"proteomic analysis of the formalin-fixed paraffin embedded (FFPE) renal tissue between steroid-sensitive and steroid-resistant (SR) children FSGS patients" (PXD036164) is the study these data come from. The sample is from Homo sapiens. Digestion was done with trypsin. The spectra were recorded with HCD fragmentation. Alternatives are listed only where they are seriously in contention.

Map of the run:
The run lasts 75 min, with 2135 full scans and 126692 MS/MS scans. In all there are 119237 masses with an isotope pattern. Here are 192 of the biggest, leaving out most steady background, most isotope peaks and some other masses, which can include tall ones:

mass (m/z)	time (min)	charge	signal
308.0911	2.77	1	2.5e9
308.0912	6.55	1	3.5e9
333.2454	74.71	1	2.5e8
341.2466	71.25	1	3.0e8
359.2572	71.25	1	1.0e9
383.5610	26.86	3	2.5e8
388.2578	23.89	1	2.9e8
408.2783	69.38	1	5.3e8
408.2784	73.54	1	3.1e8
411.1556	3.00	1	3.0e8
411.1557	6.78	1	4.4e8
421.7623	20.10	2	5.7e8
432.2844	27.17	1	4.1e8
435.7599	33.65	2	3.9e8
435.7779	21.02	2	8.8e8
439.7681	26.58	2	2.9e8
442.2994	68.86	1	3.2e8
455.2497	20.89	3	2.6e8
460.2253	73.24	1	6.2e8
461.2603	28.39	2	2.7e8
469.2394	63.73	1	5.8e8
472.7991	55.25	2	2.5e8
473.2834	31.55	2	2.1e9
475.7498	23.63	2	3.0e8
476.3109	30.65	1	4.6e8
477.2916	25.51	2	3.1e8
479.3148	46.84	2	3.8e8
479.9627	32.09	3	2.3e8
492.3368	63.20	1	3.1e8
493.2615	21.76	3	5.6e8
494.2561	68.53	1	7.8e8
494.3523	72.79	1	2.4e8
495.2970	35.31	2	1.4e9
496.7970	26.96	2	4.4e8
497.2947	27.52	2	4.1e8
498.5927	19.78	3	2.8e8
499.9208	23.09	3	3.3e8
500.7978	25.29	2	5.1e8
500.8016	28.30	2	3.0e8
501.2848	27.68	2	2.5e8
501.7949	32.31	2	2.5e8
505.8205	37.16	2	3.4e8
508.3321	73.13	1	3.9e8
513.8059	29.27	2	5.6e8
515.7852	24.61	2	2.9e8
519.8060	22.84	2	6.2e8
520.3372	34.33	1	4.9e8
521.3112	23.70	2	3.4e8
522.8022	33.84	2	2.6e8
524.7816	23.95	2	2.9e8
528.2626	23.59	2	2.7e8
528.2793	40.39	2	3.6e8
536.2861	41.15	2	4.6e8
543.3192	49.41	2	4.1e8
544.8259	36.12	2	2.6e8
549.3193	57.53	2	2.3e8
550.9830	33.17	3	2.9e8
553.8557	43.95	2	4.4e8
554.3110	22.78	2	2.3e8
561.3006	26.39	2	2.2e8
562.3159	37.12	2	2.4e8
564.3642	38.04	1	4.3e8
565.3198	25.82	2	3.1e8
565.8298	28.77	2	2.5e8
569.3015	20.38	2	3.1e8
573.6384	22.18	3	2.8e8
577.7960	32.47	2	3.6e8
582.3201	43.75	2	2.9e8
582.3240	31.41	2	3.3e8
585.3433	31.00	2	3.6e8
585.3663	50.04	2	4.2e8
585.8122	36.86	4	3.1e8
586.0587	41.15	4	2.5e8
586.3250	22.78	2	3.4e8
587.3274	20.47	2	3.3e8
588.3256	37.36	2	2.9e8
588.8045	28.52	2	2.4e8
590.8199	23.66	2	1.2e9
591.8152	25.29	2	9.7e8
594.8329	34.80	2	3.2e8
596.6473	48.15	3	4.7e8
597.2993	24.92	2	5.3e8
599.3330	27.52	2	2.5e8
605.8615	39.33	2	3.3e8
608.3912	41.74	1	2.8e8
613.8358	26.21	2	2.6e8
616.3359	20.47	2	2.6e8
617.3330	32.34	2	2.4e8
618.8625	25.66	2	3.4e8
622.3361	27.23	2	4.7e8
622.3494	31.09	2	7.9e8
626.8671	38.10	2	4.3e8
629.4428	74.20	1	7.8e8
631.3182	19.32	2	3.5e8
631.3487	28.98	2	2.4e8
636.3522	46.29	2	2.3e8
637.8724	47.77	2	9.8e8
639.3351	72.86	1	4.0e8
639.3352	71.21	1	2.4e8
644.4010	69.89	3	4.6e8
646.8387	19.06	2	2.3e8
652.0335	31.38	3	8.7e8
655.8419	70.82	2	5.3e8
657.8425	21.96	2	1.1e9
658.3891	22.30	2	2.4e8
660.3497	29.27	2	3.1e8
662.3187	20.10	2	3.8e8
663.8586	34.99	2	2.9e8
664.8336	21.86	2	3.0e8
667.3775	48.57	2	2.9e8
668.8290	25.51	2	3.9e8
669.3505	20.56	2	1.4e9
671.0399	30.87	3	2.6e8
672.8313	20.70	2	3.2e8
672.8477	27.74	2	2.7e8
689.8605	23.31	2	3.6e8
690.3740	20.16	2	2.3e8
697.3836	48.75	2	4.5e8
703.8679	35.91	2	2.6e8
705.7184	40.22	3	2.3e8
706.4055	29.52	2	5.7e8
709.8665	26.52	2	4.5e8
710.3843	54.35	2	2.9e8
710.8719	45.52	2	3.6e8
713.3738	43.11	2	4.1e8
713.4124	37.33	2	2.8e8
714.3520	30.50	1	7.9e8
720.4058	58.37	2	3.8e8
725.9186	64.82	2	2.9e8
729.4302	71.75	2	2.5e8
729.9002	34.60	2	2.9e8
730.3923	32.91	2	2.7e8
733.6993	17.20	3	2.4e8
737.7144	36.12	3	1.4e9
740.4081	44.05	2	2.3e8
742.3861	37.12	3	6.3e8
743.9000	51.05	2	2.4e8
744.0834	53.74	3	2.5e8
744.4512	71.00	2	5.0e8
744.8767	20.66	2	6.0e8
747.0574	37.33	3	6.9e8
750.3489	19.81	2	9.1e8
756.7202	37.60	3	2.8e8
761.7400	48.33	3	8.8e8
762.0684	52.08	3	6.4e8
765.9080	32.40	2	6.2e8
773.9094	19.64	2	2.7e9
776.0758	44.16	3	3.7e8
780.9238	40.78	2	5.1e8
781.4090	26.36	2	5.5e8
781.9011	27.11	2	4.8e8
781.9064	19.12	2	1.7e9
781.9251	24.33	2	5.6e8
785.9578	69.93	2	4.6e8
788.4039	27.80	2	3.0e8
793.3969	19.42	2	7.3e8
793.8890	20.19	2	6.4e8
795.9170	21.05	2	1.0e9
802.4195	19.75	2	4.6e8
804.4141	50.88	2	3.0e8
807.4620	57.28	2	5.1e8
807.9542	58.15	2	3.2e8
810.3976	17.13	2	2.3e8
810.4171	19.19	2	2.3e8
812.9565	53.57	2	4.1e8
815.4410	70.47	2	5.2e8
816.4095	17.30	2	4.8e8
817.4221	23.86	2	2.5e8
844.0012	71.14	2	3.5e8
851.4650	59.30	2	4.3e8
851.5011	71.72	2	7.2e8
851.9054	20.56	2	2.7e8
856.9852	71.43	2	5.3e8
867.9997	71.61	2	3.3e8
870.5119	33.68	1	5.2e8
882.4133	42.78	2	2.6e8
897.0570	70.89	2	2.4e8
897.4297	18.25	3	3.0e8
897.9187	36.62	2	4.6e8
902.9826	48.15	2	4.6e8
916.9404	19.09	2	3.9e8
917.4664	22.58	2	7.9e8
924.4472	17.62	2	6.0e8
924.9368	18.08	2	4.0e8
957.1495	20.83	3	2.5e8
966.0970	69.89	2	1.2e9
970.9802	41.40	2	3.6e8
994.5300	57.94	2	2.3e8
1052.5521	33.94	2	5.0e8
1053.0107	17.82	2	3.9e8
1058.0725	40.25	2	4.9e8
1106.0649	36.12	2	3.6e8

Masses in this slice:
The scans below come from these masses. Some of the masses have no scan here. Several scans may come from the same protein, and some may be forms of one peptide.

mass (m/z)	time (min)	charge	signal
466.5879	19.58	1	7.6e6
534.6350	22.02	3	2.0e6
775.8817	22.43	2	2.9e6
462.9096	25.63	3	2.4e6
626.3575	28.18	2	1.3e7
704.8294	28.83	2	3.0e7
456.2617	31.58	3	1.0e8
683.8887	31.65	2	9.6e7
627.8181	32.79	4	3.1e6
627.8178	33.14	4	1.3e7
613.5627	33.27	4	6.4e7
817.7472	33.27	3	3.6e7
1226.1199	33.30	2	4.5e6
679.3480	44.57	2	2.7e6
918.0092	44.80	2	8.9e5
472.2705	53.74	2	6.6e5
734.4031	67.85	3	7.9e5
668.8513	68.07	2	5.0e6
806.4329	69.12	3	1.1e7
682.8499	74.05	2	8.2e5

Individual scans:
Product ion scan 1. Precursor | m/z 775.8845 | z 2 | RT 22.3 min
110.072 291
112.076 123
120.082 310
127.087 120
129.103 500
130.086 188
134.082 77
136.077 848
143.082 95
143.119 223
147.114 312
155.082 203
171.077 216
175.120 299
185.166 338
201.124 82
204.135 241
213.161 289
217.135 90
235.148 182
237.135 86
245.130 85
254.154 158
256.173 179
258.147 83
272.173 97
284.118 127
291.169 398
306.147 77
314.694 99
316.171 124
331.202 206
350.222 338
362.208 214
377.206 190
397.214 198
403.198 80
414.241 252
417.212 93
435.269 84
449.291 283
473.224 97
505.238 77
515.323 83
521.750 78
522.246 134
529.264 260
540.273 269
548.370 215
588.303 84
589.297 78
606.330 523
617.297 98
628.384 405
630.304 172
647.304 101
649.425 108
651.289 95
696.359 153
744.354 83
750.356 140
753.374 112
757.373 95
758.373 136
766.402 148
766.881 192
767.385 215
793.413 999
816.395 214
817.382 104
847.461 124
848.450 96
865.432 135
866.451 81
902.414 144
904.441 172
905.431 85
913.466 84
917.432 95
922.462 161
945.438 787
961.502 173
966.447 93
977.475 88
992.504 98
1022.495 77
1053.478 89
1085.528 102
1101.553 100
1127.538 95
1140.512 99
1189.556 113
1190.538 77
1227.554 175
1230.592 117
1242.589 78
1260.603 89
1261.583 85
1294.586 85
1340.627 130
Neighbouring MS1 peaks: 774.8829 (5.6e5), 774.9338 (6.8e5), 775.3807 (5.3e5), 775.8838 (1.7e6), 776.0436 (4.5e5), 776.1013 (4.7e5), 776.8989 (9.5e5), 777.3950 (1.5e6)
Peak annotations: -
Likeliest peptide: unassigned

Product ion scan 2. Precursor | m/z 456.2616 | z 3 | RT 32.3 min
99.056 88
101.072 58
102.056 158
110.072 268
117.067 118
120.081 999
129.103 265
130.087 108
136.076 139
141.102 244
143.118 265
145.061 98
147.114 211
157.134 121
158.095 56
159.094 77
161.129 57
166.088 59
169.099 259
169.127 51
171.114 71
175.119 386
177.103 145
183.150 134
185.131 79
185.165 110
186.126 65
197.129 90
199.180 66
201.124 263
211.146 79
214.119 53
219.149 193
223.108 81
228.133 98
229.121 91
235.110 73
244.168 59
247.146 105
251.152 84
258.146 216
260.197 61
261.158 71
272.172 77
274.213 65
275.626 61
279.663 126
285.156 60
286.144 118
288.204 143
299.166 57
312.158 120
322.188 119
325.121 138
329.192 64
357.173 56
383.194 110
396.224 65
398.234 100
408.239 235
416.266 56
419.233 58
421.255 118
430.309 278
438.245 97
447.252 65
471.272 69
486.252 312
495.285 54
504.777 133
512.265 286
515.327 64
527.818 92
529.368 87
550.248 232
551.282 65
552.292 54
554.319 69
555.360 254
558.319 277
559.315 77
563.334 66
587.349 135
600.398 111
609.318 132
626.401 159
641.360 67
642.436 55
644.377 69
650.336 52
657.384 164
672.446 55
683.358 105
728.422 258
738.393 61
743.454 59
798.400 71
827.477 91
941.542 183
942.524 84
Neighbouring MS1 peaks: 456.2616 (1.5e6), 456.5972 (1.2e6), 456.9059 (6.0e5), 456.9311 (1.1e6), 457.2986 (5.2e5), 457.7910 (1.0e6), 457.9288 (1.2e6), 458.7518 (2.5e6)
Peak annotations: 120.081 (immonium F) | 175.119 (y1) | 558.319 (y4) | 110.072 (immonium H) | 728.422 (y6) | 408.239 (y11(3+)) | 941.542 (y8) | 657.384 (y5) | 279.663 (y4(2+)) | 322.188 (y2) | 421.255 (y3) | 117.067 (a2) | 145.061 (b2) | 527.818 (y9(2+)) | 827.477 (y7) | 471.272 (y8(2+)) | 563.334 (y10(2+)) | 396.224 (int(PAIN)) | 329.192 (y5(2+)) | 285.156 (int(NVA)) | 158.095 (y1-NH3) | 214.119 (a3)
Likeliest peptide: GSPAINVAVHVFR - 0.99

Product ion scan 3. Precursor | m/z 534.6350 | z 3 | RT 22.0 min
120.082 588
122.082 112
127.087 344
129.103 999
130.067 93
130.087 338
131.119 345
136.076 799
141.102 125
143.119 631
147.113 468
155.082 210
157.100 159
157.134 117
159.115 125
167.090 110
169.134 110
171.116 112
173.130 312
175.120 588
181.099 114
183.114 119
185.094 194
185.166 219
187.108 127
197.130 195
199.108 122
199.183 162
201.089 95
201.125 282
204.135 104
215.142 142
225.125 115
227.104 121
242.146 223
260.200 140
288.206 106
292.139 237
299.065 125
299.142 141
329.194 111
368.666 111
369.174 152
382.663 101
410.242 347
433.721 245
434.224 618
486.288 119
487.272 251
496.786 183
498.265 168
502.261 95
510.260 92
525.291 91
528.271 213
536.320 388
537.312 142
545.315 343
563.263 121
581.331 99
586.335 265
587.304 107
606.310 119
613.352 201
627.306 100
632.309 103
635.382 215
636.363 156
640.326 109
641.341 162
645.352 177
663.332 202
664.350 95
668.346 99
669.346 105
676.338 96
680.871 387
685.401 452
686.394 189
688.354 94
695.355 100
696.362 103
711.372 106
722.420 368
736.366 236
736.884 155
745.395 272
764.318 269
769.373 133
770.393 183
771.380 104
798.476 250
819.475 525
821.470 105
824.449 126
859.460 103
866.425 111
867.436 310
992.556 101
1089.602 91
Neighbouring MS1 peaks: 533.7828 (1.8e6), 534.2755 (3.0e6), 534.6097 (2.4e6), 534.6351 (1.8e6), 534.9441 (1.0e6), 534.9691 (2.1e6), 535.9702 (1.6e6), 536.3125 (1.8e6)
Peak annotations: 175.120 (y1) | 685.401 (y7) | 680.871 (y13(2+)) | 545.315 (y10(2+)) | 586.335 (y6) | 487.272 (y5) | 798.476 (y8) | 242.146 (b2) | 496.786 (y9(2+)) | 645.352 (y12(2+)) | 225.125 (b2-NH3) | 329.194 (y3) | 992.556 (y9) | 1089.602 (y10)
Likeliest peptide: LQAEAPH[Carbamidomethyl]IVVGTPGR - 0.90

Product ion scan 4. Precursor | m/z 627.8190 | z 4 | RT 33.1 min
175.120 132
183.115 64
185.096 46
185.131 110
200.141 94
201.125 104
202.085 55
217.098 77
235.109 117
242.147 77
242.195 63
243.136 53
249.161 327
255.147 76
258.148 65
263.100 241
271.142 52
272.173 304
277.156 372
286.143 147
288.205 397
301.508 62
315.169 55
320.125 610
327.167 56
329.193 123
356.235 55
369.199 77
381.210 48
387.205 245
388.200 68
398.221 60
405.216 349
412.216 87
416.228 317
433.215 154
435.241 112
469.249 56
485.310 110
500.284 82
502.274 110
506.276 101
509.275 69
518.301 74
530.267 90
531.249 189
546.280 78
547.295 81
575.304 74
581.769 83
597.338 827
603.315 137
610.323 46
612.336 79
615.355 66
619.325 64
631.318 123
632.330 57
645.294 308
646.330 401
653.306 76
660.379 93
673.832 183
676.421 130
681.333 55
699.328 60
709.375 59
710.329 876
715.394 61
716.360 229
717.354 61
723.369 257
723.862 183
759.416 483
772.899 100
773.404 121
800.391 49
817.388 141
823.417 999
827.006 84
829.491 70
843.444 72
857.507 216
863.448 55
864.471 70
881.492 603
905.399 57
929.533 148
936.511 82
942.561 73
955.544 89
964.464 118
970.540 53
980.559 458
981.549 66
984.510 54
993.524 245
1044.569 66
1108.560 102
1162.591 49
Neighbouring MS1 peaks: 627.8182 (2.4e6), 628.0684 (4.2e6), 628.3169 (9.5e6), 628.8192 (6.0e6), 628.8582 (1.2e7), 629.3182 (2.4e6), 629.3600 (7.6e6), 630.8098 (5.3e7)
Peak annotations: 646.330 (y12(2+)) | 416.228 (y4) | 645.294 (y6) | 272.173 (y2) | 723.369 (b13(2+)) | 531.249 (y5) | 673.832 (b12(2+)) | 817.388 (y8) | 175.120 (y1) | 329.193 (y3) | 773.404 (b14(2+) M+1) | 964.464 (y9) | 185.131 (b2) | 772.899 (b14(2+)) | 242.147 (b3) | 255.147 (y2-NH3) | 398.221 (y4-H2O) | 1162.591 (y11)
Likeliest peptide: ALGISPFH[Carbamidomethyl]EHAEVVFTANDSGPR - 0.25; ALGISPFHEH[Carbamidomethyl]AEVVFTANDSGPR - 0.20; [Carbamidomethyl]-ALGISPFHEHAEVVFTANDSGPR - 0.20; none of these - 0.35

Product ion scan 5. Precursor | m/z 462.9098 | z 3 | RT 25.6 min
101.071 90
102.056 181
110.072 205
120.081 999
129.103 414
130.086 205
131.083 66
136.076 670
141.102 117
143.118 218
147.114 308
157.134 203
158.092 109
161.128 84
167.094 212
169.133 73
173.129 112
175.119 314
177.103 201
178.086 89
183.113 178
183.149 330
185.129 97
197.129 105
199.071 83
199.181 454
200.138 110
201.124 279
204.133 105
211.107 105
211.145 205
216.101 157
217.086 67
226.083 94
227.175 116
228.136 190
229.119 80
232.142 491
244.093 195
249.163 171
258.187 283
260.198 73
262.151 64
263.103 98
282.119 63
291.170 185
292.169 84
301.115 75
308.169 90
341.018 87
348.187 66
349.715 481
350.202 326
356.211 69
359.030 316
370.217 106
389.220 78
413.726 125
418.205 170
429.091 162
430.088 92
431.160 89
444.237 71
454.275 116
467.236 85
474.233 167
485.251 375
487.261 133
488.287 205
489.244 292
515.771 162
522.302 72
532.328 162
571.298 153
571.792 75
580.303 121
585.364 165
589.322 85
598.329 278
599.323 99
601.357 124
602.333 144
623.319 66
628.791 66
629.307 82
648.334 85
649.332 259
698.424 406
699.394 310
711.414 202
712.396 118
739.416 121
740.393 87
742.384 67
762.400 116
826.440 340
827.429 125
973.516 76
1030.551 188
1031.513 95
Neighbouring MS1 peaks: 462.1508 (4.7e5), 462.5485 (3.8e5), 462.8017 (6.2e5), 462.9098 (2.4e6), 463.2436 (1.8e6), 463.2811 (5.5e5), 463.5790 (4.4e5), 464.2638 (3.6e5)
Peak annotations: 120.081 (immonium F) | 129.103 (y1-H2O) | 485.251 (y4) | 826.440 (y7) | 147.114 (y1) | 598.329 (y5) | 110.072 (immonium H) | 130.086 (y1-NH3) | 711.414 (y6) | 228.136 (b2) | 1030.551 (y9) | 291.170 (y3) | 102.056 (immonium E) | 515.771 (y9(2+)) | 487.261 (y8(2+)) | 413.726 (y7(2+)) | 200.138 (a2) | 211.107 (b2-NH3) | 204.133 (y2) | 467.236 (y4-H2O) | 973.516 (y8) | 301.115 (int(NEG)) | 356.211 (y6(2+)) | 628.791 (y11-NH3(2+))
Likeliest peptide: INEGFDLLH[Carbamidomethyl]SGK - 0.75; none of these - 0.25

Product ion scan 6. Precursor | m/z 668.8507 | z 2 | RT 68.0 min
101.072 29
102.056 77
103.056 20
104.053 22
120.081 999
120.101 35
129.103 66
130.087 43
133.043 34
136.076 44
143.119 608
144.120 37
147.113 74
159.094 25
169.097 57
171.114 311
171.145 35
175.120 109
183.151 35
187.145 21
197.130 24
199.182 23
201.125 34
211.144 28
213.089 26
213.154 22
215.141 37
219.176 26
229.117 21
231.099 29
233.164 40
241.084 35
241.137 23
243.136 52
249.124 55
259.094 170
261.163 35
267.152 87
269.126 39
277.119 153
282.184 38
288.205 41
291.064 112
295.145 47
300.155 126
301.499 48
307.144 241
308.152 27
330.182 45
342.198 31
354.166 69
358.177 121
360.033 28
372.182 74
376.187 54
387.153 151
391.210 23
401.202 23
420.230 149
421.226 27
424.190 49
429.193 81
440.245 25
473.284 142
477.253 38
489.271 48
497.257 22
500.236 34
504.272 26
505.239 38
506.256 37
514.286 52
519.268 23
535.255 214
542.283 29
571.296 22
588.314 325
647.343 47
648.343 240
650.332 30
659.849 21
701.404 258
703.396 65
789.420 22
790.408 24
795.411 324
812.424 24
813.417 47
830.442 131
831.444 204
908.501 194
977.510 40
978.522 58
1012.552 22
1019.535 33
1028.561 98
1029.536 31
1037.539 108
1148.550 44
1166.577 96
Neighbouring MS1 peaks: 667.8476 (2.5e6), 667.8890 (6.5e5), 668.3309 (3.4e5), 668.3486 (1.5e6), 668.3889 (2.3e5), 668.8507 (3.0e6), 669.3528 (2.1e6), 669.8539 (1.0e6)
Peak annotations: 120.081 (immonium F) | 143.119 (a2) | 795.411 (y6) | 171.114 (b2) | 307.144 (y2) | 648.343 (y5) | 535.255 (y4) | 908.501 (y7) | 259.094 (int(EE)) | 420.230 (y3) | 300.155 (b3) | 1037.539 (y8) | 1166.577 (y9) | 429.193 (b4) | 102.056 (immonium E) | 147.113 (y1) | 129.103 (y1-H2O) | 376.187 (int(FLD)) | 243.136 (int(IE)) | 514.286 (a5) | 489.271 (int(LFLD)) | 130.087 (y1-NH3) | 233.164 (int(LF-CO)) | 215.141 (int(IE-CO)) | 144.120 (a2 M+1) | 261.163 (int(LF)) | 241.084 (int(EE-H2O)) | 201.125 (int(LD-CO)) | 133.043 (immonium C(cam)) | 1019.535 (y8-H2O) | 231.099 (int(EE-CO)) | 542.283 (b5) | 401.202 (a4) | 519.268 (y8(2+)) | 1012.552 (b9-H2O) | 659.849 (prec-H2O(2+)) | 229.117 (int(LD))
Likeliest peptide: GIEELFLDLC[Carbamidomethyl]K - 0.99

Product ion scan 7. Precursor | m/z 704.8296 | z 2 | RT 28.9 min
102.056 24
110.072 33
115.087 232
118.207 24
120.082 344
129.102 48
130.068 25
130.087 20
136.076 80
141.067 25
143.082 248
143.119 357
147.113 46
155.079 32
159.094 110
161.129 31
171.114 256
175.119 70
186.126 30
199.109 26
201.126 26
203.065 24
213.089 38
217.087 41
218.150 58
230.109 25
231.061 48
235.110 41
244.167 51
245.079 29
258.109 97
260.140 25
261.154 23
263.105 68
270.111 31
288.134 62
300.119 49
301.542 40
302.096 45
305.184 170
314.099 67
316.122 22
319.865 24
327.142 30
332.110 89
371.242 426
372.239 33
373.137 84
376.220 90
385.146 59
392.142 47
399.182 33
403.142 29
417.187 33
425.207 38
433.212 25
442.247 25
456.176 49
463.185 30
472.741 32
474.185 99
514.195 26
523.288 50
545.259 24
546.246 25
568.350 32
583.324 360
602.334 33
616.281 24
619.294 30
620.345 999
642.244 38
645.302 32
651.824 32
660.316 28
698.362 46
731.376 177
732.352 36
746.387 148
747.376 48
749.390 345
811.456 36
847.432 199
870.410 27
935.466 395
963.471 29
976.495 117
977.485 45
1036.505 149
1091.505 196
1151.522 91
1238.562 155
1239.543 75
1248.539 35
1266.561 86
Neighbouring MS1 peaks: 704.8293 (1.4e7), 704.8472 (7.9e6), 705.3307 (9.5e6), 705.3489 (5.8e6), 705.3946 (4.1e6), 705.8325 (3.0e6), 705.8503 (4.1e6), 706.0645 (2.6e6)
Peak annotations: -
Likeliest peptide: no confident match

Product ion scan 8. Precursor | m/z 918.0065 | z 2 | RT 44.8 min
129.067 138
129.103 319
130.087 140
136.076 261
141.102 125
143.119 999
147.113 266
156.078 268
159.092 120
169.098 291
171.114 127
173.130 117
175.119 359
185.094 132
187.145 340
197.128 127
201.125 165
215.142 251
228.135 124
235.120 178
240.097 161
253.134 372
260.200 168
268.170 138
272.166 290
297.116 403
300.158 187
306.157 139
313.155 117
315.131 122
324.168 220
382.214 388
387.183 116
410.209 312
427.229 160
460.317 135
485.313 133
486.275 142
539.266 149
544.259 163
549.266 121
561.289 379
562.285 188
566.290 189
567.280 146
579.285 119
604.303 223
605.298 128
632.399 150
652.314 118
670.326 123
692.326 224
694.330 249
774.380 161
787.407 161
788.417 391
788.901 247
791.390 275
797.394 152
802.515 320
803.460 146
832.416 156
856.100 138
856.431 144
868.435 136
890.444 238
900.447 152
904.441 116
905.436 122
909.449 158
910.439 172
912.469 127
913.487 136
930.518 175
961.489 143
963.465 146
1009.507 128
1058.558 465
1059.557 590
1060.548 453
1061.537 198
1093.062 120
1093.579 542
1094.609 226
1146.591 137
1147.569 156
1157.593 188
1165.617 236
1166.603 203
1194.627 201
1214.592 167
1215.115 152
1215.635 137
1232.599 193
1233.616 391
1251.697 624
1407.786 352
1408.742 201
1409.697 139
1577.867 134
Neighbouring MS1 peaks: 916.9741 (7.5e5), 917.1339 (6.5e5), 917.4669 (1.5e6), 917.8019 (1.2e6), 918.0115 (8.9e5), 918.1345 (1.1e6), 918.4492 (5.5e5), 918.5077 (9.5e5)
Peak annotations: 1251.697 (y12) | 297.116 (b3-H2O) | 788.417 (b15(2+)) | 1407.786 (y13) | 802.515 (y8) | 129.103 (y1-H2O) | 410.209 (b4-H2O) | 147.113 (y1) | 136.076 (immonium Y) | 566.290 (b5-H2O) | 260.200 (y2) | 240.097 (b2-H2O) | 632.399 (y6) | 567.280 (b5-NH3) | 130.087 (y1-NH3) | 460.317 (y4) | 1577.867 (y15) | 315.131 (b3) | 905.436 (b8)
Likeliest peptide: EQGLK[Formyl]GTYQGLTATVLK - 0.90

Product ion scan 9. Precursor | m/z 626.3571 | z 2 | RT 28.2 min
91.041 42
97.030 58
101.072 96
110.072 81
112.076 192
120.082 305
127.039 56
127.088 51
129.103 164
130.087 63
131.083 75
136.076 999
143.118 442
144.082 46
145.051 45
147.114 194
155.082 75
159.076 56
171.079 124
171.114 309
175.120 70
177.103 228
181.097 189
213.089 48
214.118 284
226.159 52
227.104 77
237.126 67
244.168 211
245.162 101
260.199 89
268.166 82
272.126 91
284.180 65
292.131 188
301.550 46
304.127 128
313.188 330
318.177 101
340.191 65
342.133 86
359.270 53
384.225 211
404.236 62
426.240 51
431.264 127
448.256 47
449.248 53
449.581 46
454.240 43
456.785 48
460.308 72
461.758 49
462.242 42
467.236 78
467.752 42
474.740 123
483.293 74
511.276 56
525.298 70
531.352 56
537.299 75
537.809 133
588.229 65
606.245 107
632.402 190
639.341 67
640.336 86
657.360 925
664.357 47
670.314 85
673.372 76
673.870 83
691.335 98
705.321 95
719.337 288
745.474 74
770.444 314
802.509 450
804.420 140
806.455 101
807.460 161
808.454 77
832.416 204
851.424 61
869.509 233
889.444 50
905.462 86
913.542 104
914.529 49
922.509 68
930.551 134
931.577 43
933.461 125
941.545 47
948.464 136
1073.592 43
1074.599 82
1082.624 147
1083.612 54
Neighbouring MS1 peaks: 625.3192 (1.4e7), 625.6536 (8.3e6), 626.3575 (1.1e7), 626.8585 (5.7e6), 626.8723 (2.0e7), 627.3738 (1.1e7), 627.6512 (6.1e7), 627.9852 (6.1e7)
Relative to scan 8, this peptide measures about 583.30 Da lighter. Shared peaks include that scan's y1, y2, y4, y6 and y8.
Peak annotations: 136.076 (immonium Y) | 802.509 (y8) | 147.114 (y1) | 632.402 (y6) | 129.103 (y1-H2O) | 930.551 (y9) | 304.127 (b3-H2O) | 913.542 (y9-NH3) | 101.072 (immonium Q) | 260.199 (y2) | 131.083 (a2) | 745.474 (y7) | 460.308 (y4) | 130.087 (y1-NH3) | 159.076 (b2) | 531.352 (y5) | 359.270 (y3) | 456.785 (y9-H2O(2+))
Likeliest peptide: GTYQGLTATVLK - 0.99

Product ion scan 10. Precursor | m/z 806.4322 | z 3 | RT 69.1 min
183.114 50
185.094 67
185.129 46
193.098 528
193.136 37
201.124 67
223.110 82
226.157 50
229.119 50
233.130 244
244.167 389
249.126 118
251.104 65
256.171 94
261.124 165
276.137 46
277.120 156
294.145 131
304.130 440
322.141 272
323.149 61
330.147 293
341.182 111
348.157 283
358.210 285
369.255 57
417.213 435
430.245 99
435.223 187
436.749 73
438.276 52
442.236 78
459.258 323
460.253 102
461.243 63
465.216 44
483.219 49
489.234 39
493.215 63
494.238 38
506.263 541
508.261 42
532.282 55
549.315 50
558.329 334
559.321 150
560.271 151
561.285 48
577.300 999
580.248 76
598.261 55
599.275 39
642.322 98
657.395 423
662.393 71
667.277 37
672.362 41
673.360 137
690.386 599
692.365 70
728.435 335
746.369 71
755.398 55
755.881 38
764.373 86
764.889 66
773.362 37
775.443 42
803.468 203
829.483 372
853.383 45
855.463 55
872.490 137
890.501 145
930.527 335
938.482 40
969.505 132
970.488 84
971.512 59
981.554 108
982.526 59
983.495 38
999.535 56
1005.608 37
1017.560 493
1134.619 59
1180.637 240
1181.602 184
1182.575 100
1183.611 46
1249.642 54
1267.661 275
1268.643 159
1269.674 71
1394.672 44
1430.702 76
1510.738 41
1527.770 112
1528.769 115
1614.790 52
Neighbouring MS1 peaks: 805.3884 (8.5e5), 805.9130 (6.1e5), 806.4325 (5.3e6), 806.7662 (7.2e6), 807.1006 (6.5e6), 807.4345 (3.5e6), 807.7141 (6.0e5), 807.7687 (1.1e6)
Peak annotations: 577.300 (b5) | 690.386 (b6) | 506.263 (b4) | 193.098 (a1) | 1017.560 (y10) | 304.130 (b2-H2O) | 417.213 (b3-H2O) | 657.395 (y6) | 244.167 (y2) | 829.483 (y8) | 728.435 (y7) | 930.527 (y9) | 558.329 (y5) | 459.258 (y4) | 330.147 (int(SPY-H2O)) | 358.210 (y3) | 348.157 (int(SPY)) | 1267.661 (y12) | 322.141 (b2) | 233.130 (int(PY-CO)) | 1180.637 (y11) | 803.468 (b7) | 435.223 (b3) | 261.124 (int(PY)) | 890.501 (b8) | 872.490 (b8-H2O) | 294.145 (a2) | 1528.769 (y14 M+1) | 1527.770 (y14) | 341.182 (y3-NH3) | 223.110 (int(YS-CO)) | 442.236 (y4-NH3) | 1430.702 (y13) | 662.393 (a6) | 201.124 (int(LS)) | 185.094 (int(SP)) | 251.104 (int(YS)) | 461.243 (int(LSPY)) | 999.535 (y10-H2O) | 1249.642 (y12-H2O) | 1614.790 (y15) | 183.114 (int(LS-H2O)) | 226.157 (y2-H2O) | 185.129 (int(IA)) | 1510.738 (y14-NH3) | 755.881 (y14-NH3(2+))
Likeliest peptide: [Carbamidomethyl]-YTIAALLSPYSYSTTAVVTNPK - 0.75; none of these - 0.25

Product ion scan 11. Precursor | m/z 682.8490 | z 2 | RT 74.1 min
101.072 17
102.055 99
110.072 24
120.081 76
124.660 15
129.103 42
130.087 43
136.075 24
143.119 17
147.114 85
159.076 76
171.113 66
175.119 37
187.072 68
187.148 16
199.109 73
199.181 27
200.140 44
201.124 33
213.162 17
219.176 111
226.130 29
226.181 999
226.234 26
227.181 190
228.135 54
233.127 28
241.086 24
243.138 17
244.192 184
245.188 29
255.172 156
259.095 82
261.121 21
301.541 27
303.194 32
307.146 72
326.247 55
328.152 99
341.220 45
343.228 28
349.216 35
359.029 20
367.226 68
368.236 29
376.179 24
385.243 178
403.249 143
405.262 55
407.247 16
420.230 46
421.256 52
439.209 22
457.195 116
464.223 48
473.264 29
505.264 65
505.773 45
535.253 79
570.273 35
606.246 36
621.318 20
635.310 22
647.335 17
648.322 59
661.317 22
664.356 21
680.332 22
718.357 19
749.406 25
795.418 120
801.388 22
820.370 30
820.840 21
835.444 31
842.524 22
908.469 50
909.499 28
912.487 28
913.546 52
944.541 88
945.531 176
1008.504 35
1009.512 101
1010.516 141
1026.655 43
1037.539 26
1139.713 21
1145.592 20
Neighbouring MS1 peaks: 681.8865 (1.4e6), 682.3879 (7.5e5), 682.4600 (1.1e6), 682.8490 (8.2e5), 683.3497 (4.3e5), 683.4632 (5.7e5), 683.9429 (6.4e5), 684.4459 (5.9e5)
Against scan 6, this peptide measures about 28.00 Da heavier. Shared peaks include that scan's y1, y2, y3, y4, y6 and y8. Moved by the same mass: scan 6's b2 to 199.109, b3 to 328.152, b4 to 457.195.
Peak annotations: 795.418 (y6) | 457.195 (b4) | 328.152 (b3) | 102.055 (immonium E) | 147.114 (y1) | 535.253 (y4) | 120.081 (immonium F) | 199.109 (b2) | 307.146 (y2) | 171.113 (a2) | 420.230 (y3) | 130.087 (y1-NH3) | 129.103 (y1-H2O) | 1037.539 (y8)
Likeliest peptide: [Formyl]-GIEELFLDLC[Carbamidomethyl]K - 0.90

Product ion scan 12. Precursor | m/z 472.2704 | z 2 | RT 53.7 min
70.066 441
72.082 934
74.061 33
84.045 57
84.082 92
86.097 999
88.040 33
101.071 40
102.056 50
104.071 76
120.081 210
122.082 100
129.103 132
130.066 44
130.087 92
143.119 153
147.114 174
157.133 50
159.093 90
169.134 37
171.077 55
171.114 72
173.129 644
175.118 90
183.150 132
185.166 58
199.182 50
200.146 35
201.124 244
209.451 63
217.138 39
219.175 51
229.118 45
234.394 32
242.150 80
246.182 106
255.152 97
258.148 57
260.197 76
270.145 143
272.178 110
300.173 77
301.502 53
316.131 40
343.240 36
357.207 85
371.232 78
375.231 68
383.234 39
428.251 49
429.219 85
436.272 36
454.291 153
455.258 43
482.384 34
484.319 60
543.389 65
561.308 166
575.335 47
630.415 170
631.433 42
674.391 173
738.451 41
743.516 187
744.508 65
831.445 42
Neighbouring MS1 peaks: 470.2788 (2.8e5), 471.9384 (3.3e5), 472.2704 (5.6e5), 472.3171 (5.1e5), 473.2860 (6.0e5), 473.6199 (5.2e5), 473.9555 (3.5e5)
Peak annotations: 86.097 (immonium L/I) | 72.082 (immonium V) | 147.114 (y1) | 674.391 (y5) | 561.308 (y4) | 270.145 (b3) | 129.103 (y1-H2O) | 246.182 (y2) | 130.087 (y1-NH3) | 84.082 (immonium K-NH3) | 159.093 (immonium W) | 429.219 (int(LWE)) | 357.207 (y3-H2O) | 242.150 (a3) | 375.231 (y3) | 84.045 (immonium E-H2O) | 171.077 (b2) | 102.056 (immonium E) | 383.234 (b4)
Likeliest peptide: [Formyl]-AAVLWEVK - 0.85; none of these - 0.15

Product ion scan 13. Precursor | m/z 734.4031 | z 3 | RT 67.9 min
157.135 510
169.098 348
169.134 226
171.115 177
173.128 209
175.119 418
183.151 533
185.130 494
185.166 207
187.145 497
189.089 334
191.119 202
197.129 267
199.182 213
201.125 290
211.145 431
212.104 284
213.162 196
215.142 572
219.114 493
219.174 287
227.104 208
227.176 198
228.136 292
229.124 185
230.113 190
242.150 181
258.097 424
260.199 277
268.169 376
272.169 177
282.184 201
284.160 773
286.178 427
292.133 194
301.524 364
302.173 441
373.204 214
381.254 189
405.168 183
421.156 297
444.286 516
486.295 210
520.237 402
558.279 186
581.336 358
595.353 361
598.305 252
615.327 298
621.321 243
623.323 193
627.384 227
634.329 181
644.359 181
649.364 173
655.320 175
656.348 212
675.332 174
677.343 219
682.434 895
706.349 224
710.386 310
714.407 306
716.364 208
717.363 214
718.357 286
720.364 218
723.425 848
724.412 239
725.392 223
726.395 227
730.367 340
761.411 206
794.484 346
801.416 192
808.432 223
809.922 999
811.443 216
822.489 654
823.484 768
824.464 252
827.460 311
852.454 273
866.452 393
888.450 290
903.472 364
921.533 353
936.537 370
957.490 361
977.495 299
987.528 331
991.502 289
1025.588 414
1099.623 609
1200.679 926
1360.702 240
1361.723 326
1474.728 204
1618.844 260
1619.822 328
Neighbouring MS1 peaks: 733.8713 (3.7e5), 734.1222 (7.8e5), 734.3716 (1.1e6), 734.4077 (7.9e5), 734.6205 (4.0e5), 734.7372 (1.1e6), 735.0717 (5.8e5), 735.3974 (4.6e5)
Peak annotations: 809.922 (y13(2+)) | 284.160 (b3-H2O) | 1099.623 (y9) | 444.286 (y4) | 302.173 (b3) | 866.452 (y14(2+)) | 936.537 (y8) | 581.336 (y5) | 730.367 (int(PLPC[Carbamidomethyl]YV)) | 189.089 (b2) | 1361.723 (y11) | 710.386 (y6) | 421.156 (int(PC[Carbamidomethyl]Y)) | 260.199 (y2) | 1618.844 (y13) | 1360.702 (b12-H2O) | 373.204 (b4) | 282.184 (int(LAP)) | 801.416 (y13-NH3(2+))
Likeliest peptide: TSLAPLPC[Carbamidomethyl]YVYLIEHPSLK - 0.99

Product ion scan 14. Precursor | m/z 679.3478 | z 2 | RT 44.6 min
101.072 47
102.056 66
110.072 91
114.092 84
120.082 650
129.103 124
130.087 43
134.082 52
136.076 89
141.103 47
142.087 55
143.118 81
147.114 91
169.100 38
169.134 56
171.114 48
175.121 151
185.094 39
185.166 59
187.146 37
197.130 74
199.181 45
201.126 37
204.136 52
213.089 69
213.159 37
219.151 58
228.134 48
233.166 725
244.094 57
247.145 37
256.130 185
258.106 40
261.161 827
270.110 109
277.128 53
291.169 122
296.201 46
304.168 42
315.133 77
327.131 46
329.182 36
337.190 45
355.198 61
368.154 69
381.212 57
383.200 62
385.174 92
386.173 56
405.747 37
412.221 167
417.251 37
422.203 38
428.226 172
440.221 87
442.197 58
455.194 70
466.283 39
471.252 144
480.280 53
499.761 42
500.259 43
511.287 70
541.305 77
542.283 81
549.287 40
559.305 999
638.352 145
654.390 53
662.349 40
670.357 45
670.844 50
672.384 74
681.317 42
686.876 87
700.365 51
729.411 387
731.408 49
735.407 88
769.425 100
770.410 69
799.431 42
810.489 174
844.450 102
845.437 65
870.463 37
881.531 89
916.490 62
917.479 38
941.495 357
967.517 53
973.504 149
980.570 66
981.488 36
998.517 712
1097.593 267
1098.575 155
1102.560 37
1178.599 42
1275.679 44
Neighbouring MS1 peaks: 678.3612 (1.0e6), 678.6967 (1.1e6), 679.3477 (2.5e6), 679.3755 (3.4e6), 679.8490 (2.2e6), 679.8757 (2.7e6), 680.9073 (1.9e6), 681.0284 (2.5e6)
Peak annotations: 120.082 (immonium F) | 256.130 (b2) | 428.226 (y4) | 973.504 (y9) | 129.103 (y1-H2O) | 291.169 (y3) | 769.425 (y7) | 385.174 (b3) | 147.114 (y1) | 110.072 (immonium H) | 114.092 (a1) | 541.305 (y5) | 368.154 (b3-NH3) | 102.056 (immonium E) | 916.490 (y8) | 442.197 (b4) | 142.087 (b1) | 654.390 (y6) | 204.136 (y2) | 228.134 (a2) | 130.087 (y1-NH3) | 1102.560 (y10)
Likeliest peptide: [Formyl]-INEGFDLLHSGK - 0.75; none of these - 0.25

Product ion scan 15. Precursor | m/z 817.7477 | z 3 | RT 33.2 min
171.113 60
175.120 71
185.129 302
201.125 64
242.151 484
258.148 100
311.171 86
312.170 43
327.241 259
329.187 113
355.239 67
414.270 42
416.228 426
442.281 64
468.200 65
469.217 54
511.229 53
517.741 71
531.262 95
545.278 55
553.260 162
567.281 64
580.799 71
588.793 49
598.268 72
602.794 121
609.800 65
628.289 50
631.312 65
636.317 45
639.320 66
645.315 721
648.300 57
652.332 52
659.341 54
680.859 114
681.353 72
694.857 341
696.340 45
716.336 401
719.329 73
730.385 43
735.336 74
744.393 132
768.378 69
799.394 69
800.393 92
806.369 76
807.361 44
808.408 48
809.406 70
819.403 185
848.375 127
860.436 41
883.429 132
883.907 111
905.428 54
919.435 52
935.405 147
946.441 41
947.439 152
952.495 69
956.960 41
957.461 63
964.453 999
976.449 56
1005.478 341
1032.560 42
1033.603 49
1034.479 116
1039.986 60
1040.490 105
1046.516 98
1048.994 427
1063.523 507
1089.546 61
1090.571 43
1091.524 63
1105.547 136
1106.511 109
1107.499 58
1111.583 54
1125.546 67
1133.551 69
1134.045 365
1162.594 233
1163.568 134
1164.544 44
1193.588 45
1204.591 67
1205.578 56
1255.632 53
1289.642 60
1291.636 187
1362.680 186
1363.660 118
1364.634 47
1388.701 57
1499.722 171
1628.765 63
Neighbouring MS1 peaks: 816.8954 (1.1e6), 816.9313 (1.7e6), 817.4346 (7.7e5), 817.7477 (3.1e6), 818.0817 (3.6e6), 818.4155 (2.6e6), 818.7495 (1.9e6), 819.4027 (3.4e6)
Peak annotations: 964.453 (y9) | 645.315 (b12(2+)) | 1063.523 (y10) | 242.151 (b3) | 1048.994 (y19(2+)) | 416.228 (y4) | 716.336 (y7) | 1134.045 (y21(2+)) | 694.857 (b13(2+)) | 1005.478 (y18(2+)) | 185.129 (b2) | 327.241 (a4) | 1162.594 (y11) | 1291.636 (y12) | 1362.680 (y13) | 1499.722 (y14) | 947.439 (y9-NH3) | 1105.547 (y20(2+)) | 883.429 (y16(2+)) | 744.393 (b14(2+)) | 329.187 (y3) | 1040.490 (y19-NH3(2+)) | 258.148 (int(GIS)) | 1046.516 (y10-NH3) | 531.262 (y5) | 806.369 (y15-NH3(2+)) | 719.329 (int(PFHEHA)) | 175.120 (y1) | 580.799 (b11(2+)) | 952.495 (b9) | 1125.546 (y21-NH3(2+)) | 355.239 (b4) | 201.125 (int(IS)) | 1628.765 (y15) | 957.461 (y17(2+) M+1) | 1089.546 (b10) | 1039.986 (y19-H2O(2+)) | 171.113 (int(LG)) | 1289.642 (b12) | 1388.701 (b13) | 545.278 (b10(2+)) | 636.317 (b12-H2O(2+)) | 312.170 (y3-NH3) | 956.960 (y17(2+)) | 946.441 (y9-H2O)
Likeliest peptide: ALGISPFHEHAEVVFTANDSGPR - 0.99

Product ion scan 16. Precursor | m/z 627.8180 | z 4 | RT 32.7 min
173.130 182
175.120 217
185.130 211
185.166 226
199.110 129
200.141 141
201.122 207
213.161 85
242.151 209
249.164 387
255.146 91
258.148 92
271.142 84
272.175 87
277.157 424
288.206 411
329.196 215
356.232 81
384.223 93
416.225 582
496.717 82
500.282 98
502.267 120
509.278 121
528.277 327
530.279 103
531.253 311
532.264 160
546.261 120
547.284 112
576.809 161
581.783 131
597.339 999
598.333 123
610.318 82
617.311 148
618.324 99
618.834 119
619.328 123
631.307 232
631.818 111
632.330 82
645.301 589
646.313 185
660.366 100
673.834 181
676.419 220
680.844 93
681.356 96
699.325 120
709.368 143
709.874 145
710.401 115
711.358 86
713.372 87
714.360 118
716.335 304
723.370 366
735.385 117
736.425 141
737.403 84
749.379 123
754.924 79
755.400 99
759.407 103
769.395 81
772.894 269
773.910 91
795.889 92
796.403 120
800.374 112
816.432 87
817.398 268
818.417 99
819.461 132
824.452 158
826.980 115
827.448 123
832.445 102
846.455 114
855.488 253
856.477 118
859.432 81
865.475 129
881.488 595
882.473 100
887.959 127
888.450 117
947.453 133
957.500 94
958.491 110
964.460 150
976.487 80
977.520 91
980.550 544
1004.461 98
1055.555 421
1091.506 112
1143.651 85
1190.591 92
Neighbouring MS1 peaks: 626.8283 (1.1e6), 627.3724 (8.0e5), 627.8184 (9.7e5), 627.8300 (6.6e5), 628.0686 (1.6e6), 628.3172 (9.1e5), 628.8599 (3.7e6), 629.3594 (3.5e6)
Peak annotations: 645.301 (y6) | 416.225 (y4) | 723.370 (b13(2+)) | 531.253 (y5) | 716.335 (y7) | 772.894 (b14(2+)) | 817.398 (y8) | 175.120 (y1) | 329.196 (y3) | 185.130 (b2) | 242.151 (b3) | 646.313 (y12(2+)) | 673.834 (b12(2+)) | 532.264 (y10(2+)) | 964.460 (y9) | 581.783 (y21(4+)) | 887.959 (b16-H2O(2+)) | 714.360 (b13-H2O(2+)) | 800.374 (y8-NH3) | 258.148 (int(GIS)) | 255.146 (y2-NH3) | 272.175 (y2)
Likeliest peptide: ALGISPFHEH[Carbamidomethyl]AEVVFTANDSGPR - 0.30; ALGISPFH[Carbamidomethyl]EHAEVVFTANDSGPR - 0.30; none of these - 0.40

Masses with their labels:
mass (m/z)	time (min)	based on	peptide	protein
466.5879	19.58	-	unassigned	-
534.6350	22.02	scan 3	LQAEAPH[Carbamidomethyl]IVVGTPGR	EIF4A2
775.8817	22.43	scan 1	unassigned	-
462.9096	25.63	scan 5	INEGFDLLH[Carbamidomethyl]SGK (uncertain)	ADH1B (or a close relative), if the peptide is right
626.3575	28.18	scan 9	GTYQGLTATVLK	SLC25A1
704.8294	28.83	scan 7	unassigned	-
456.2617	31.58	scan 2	GSPAINVAVHVFR	TTR
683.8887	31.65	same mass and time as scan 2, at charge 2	GSPAINVAVHVFR	TTR
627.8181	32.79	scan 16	ALGISPFHEH[Carbamidomethyl]AEVVFTANDSGPR (only a guess)	TTR, if the peptide is right
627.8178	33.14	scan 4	ALGISPFH[Carbamidomethyl]EHAEVVFTANDSGPR (only a guess)	TTR, if the peptide is right
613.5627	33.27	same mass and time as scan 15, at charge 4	ALGISPFHEHAEVVFTANDSGPR	TTR
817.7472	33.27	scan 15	ALGISPFHEHAEVVFTANDSGPR	TTR
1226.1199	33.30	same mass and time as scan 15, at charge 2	ALGISPFHEHAEVVFTANDSGPR	TTR
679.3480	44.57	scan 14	[Formyl]-INEGFDLLHSGK (uncertain)	ADH1B (or a close relative), if the peptide is right
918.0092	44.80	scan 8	EQGLK[Formyl]GTYQGLTATVLK	SLC25A1
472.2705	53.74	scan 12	[Formyl]-AAVLWEVK	ADH1B
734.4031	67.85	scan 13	TSLAPLPC[Carbamidomethyl]YVYLIEHPSLK	ASPA
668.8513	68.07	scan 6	GIEELFLDLC[Carbamidomethyl]K	RAB21
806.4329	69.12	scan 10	[Carbamidomethyl]-YTIAALLSPYSYSTTAVVTNPK (uncertain)	TTR, if the peptide is right
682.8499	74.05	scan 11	[Formyl]-GIEELFLDLC[Carbamidomethyl]K	RAB21

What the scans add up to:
- Scans 2 and 15: 2 peptides of Transthyretin (TTR, P02766). These scans cover residues 42-54 and 101-123 of its 147 residues. Scans 4, 10 and 16 may belong here too.
- Scans 8 and 9: 2 peptides of Tricarboxylate transport protein, mitochondrial (SLC25A1, P53007). These scans cover residues 174-190 of its 311 residues.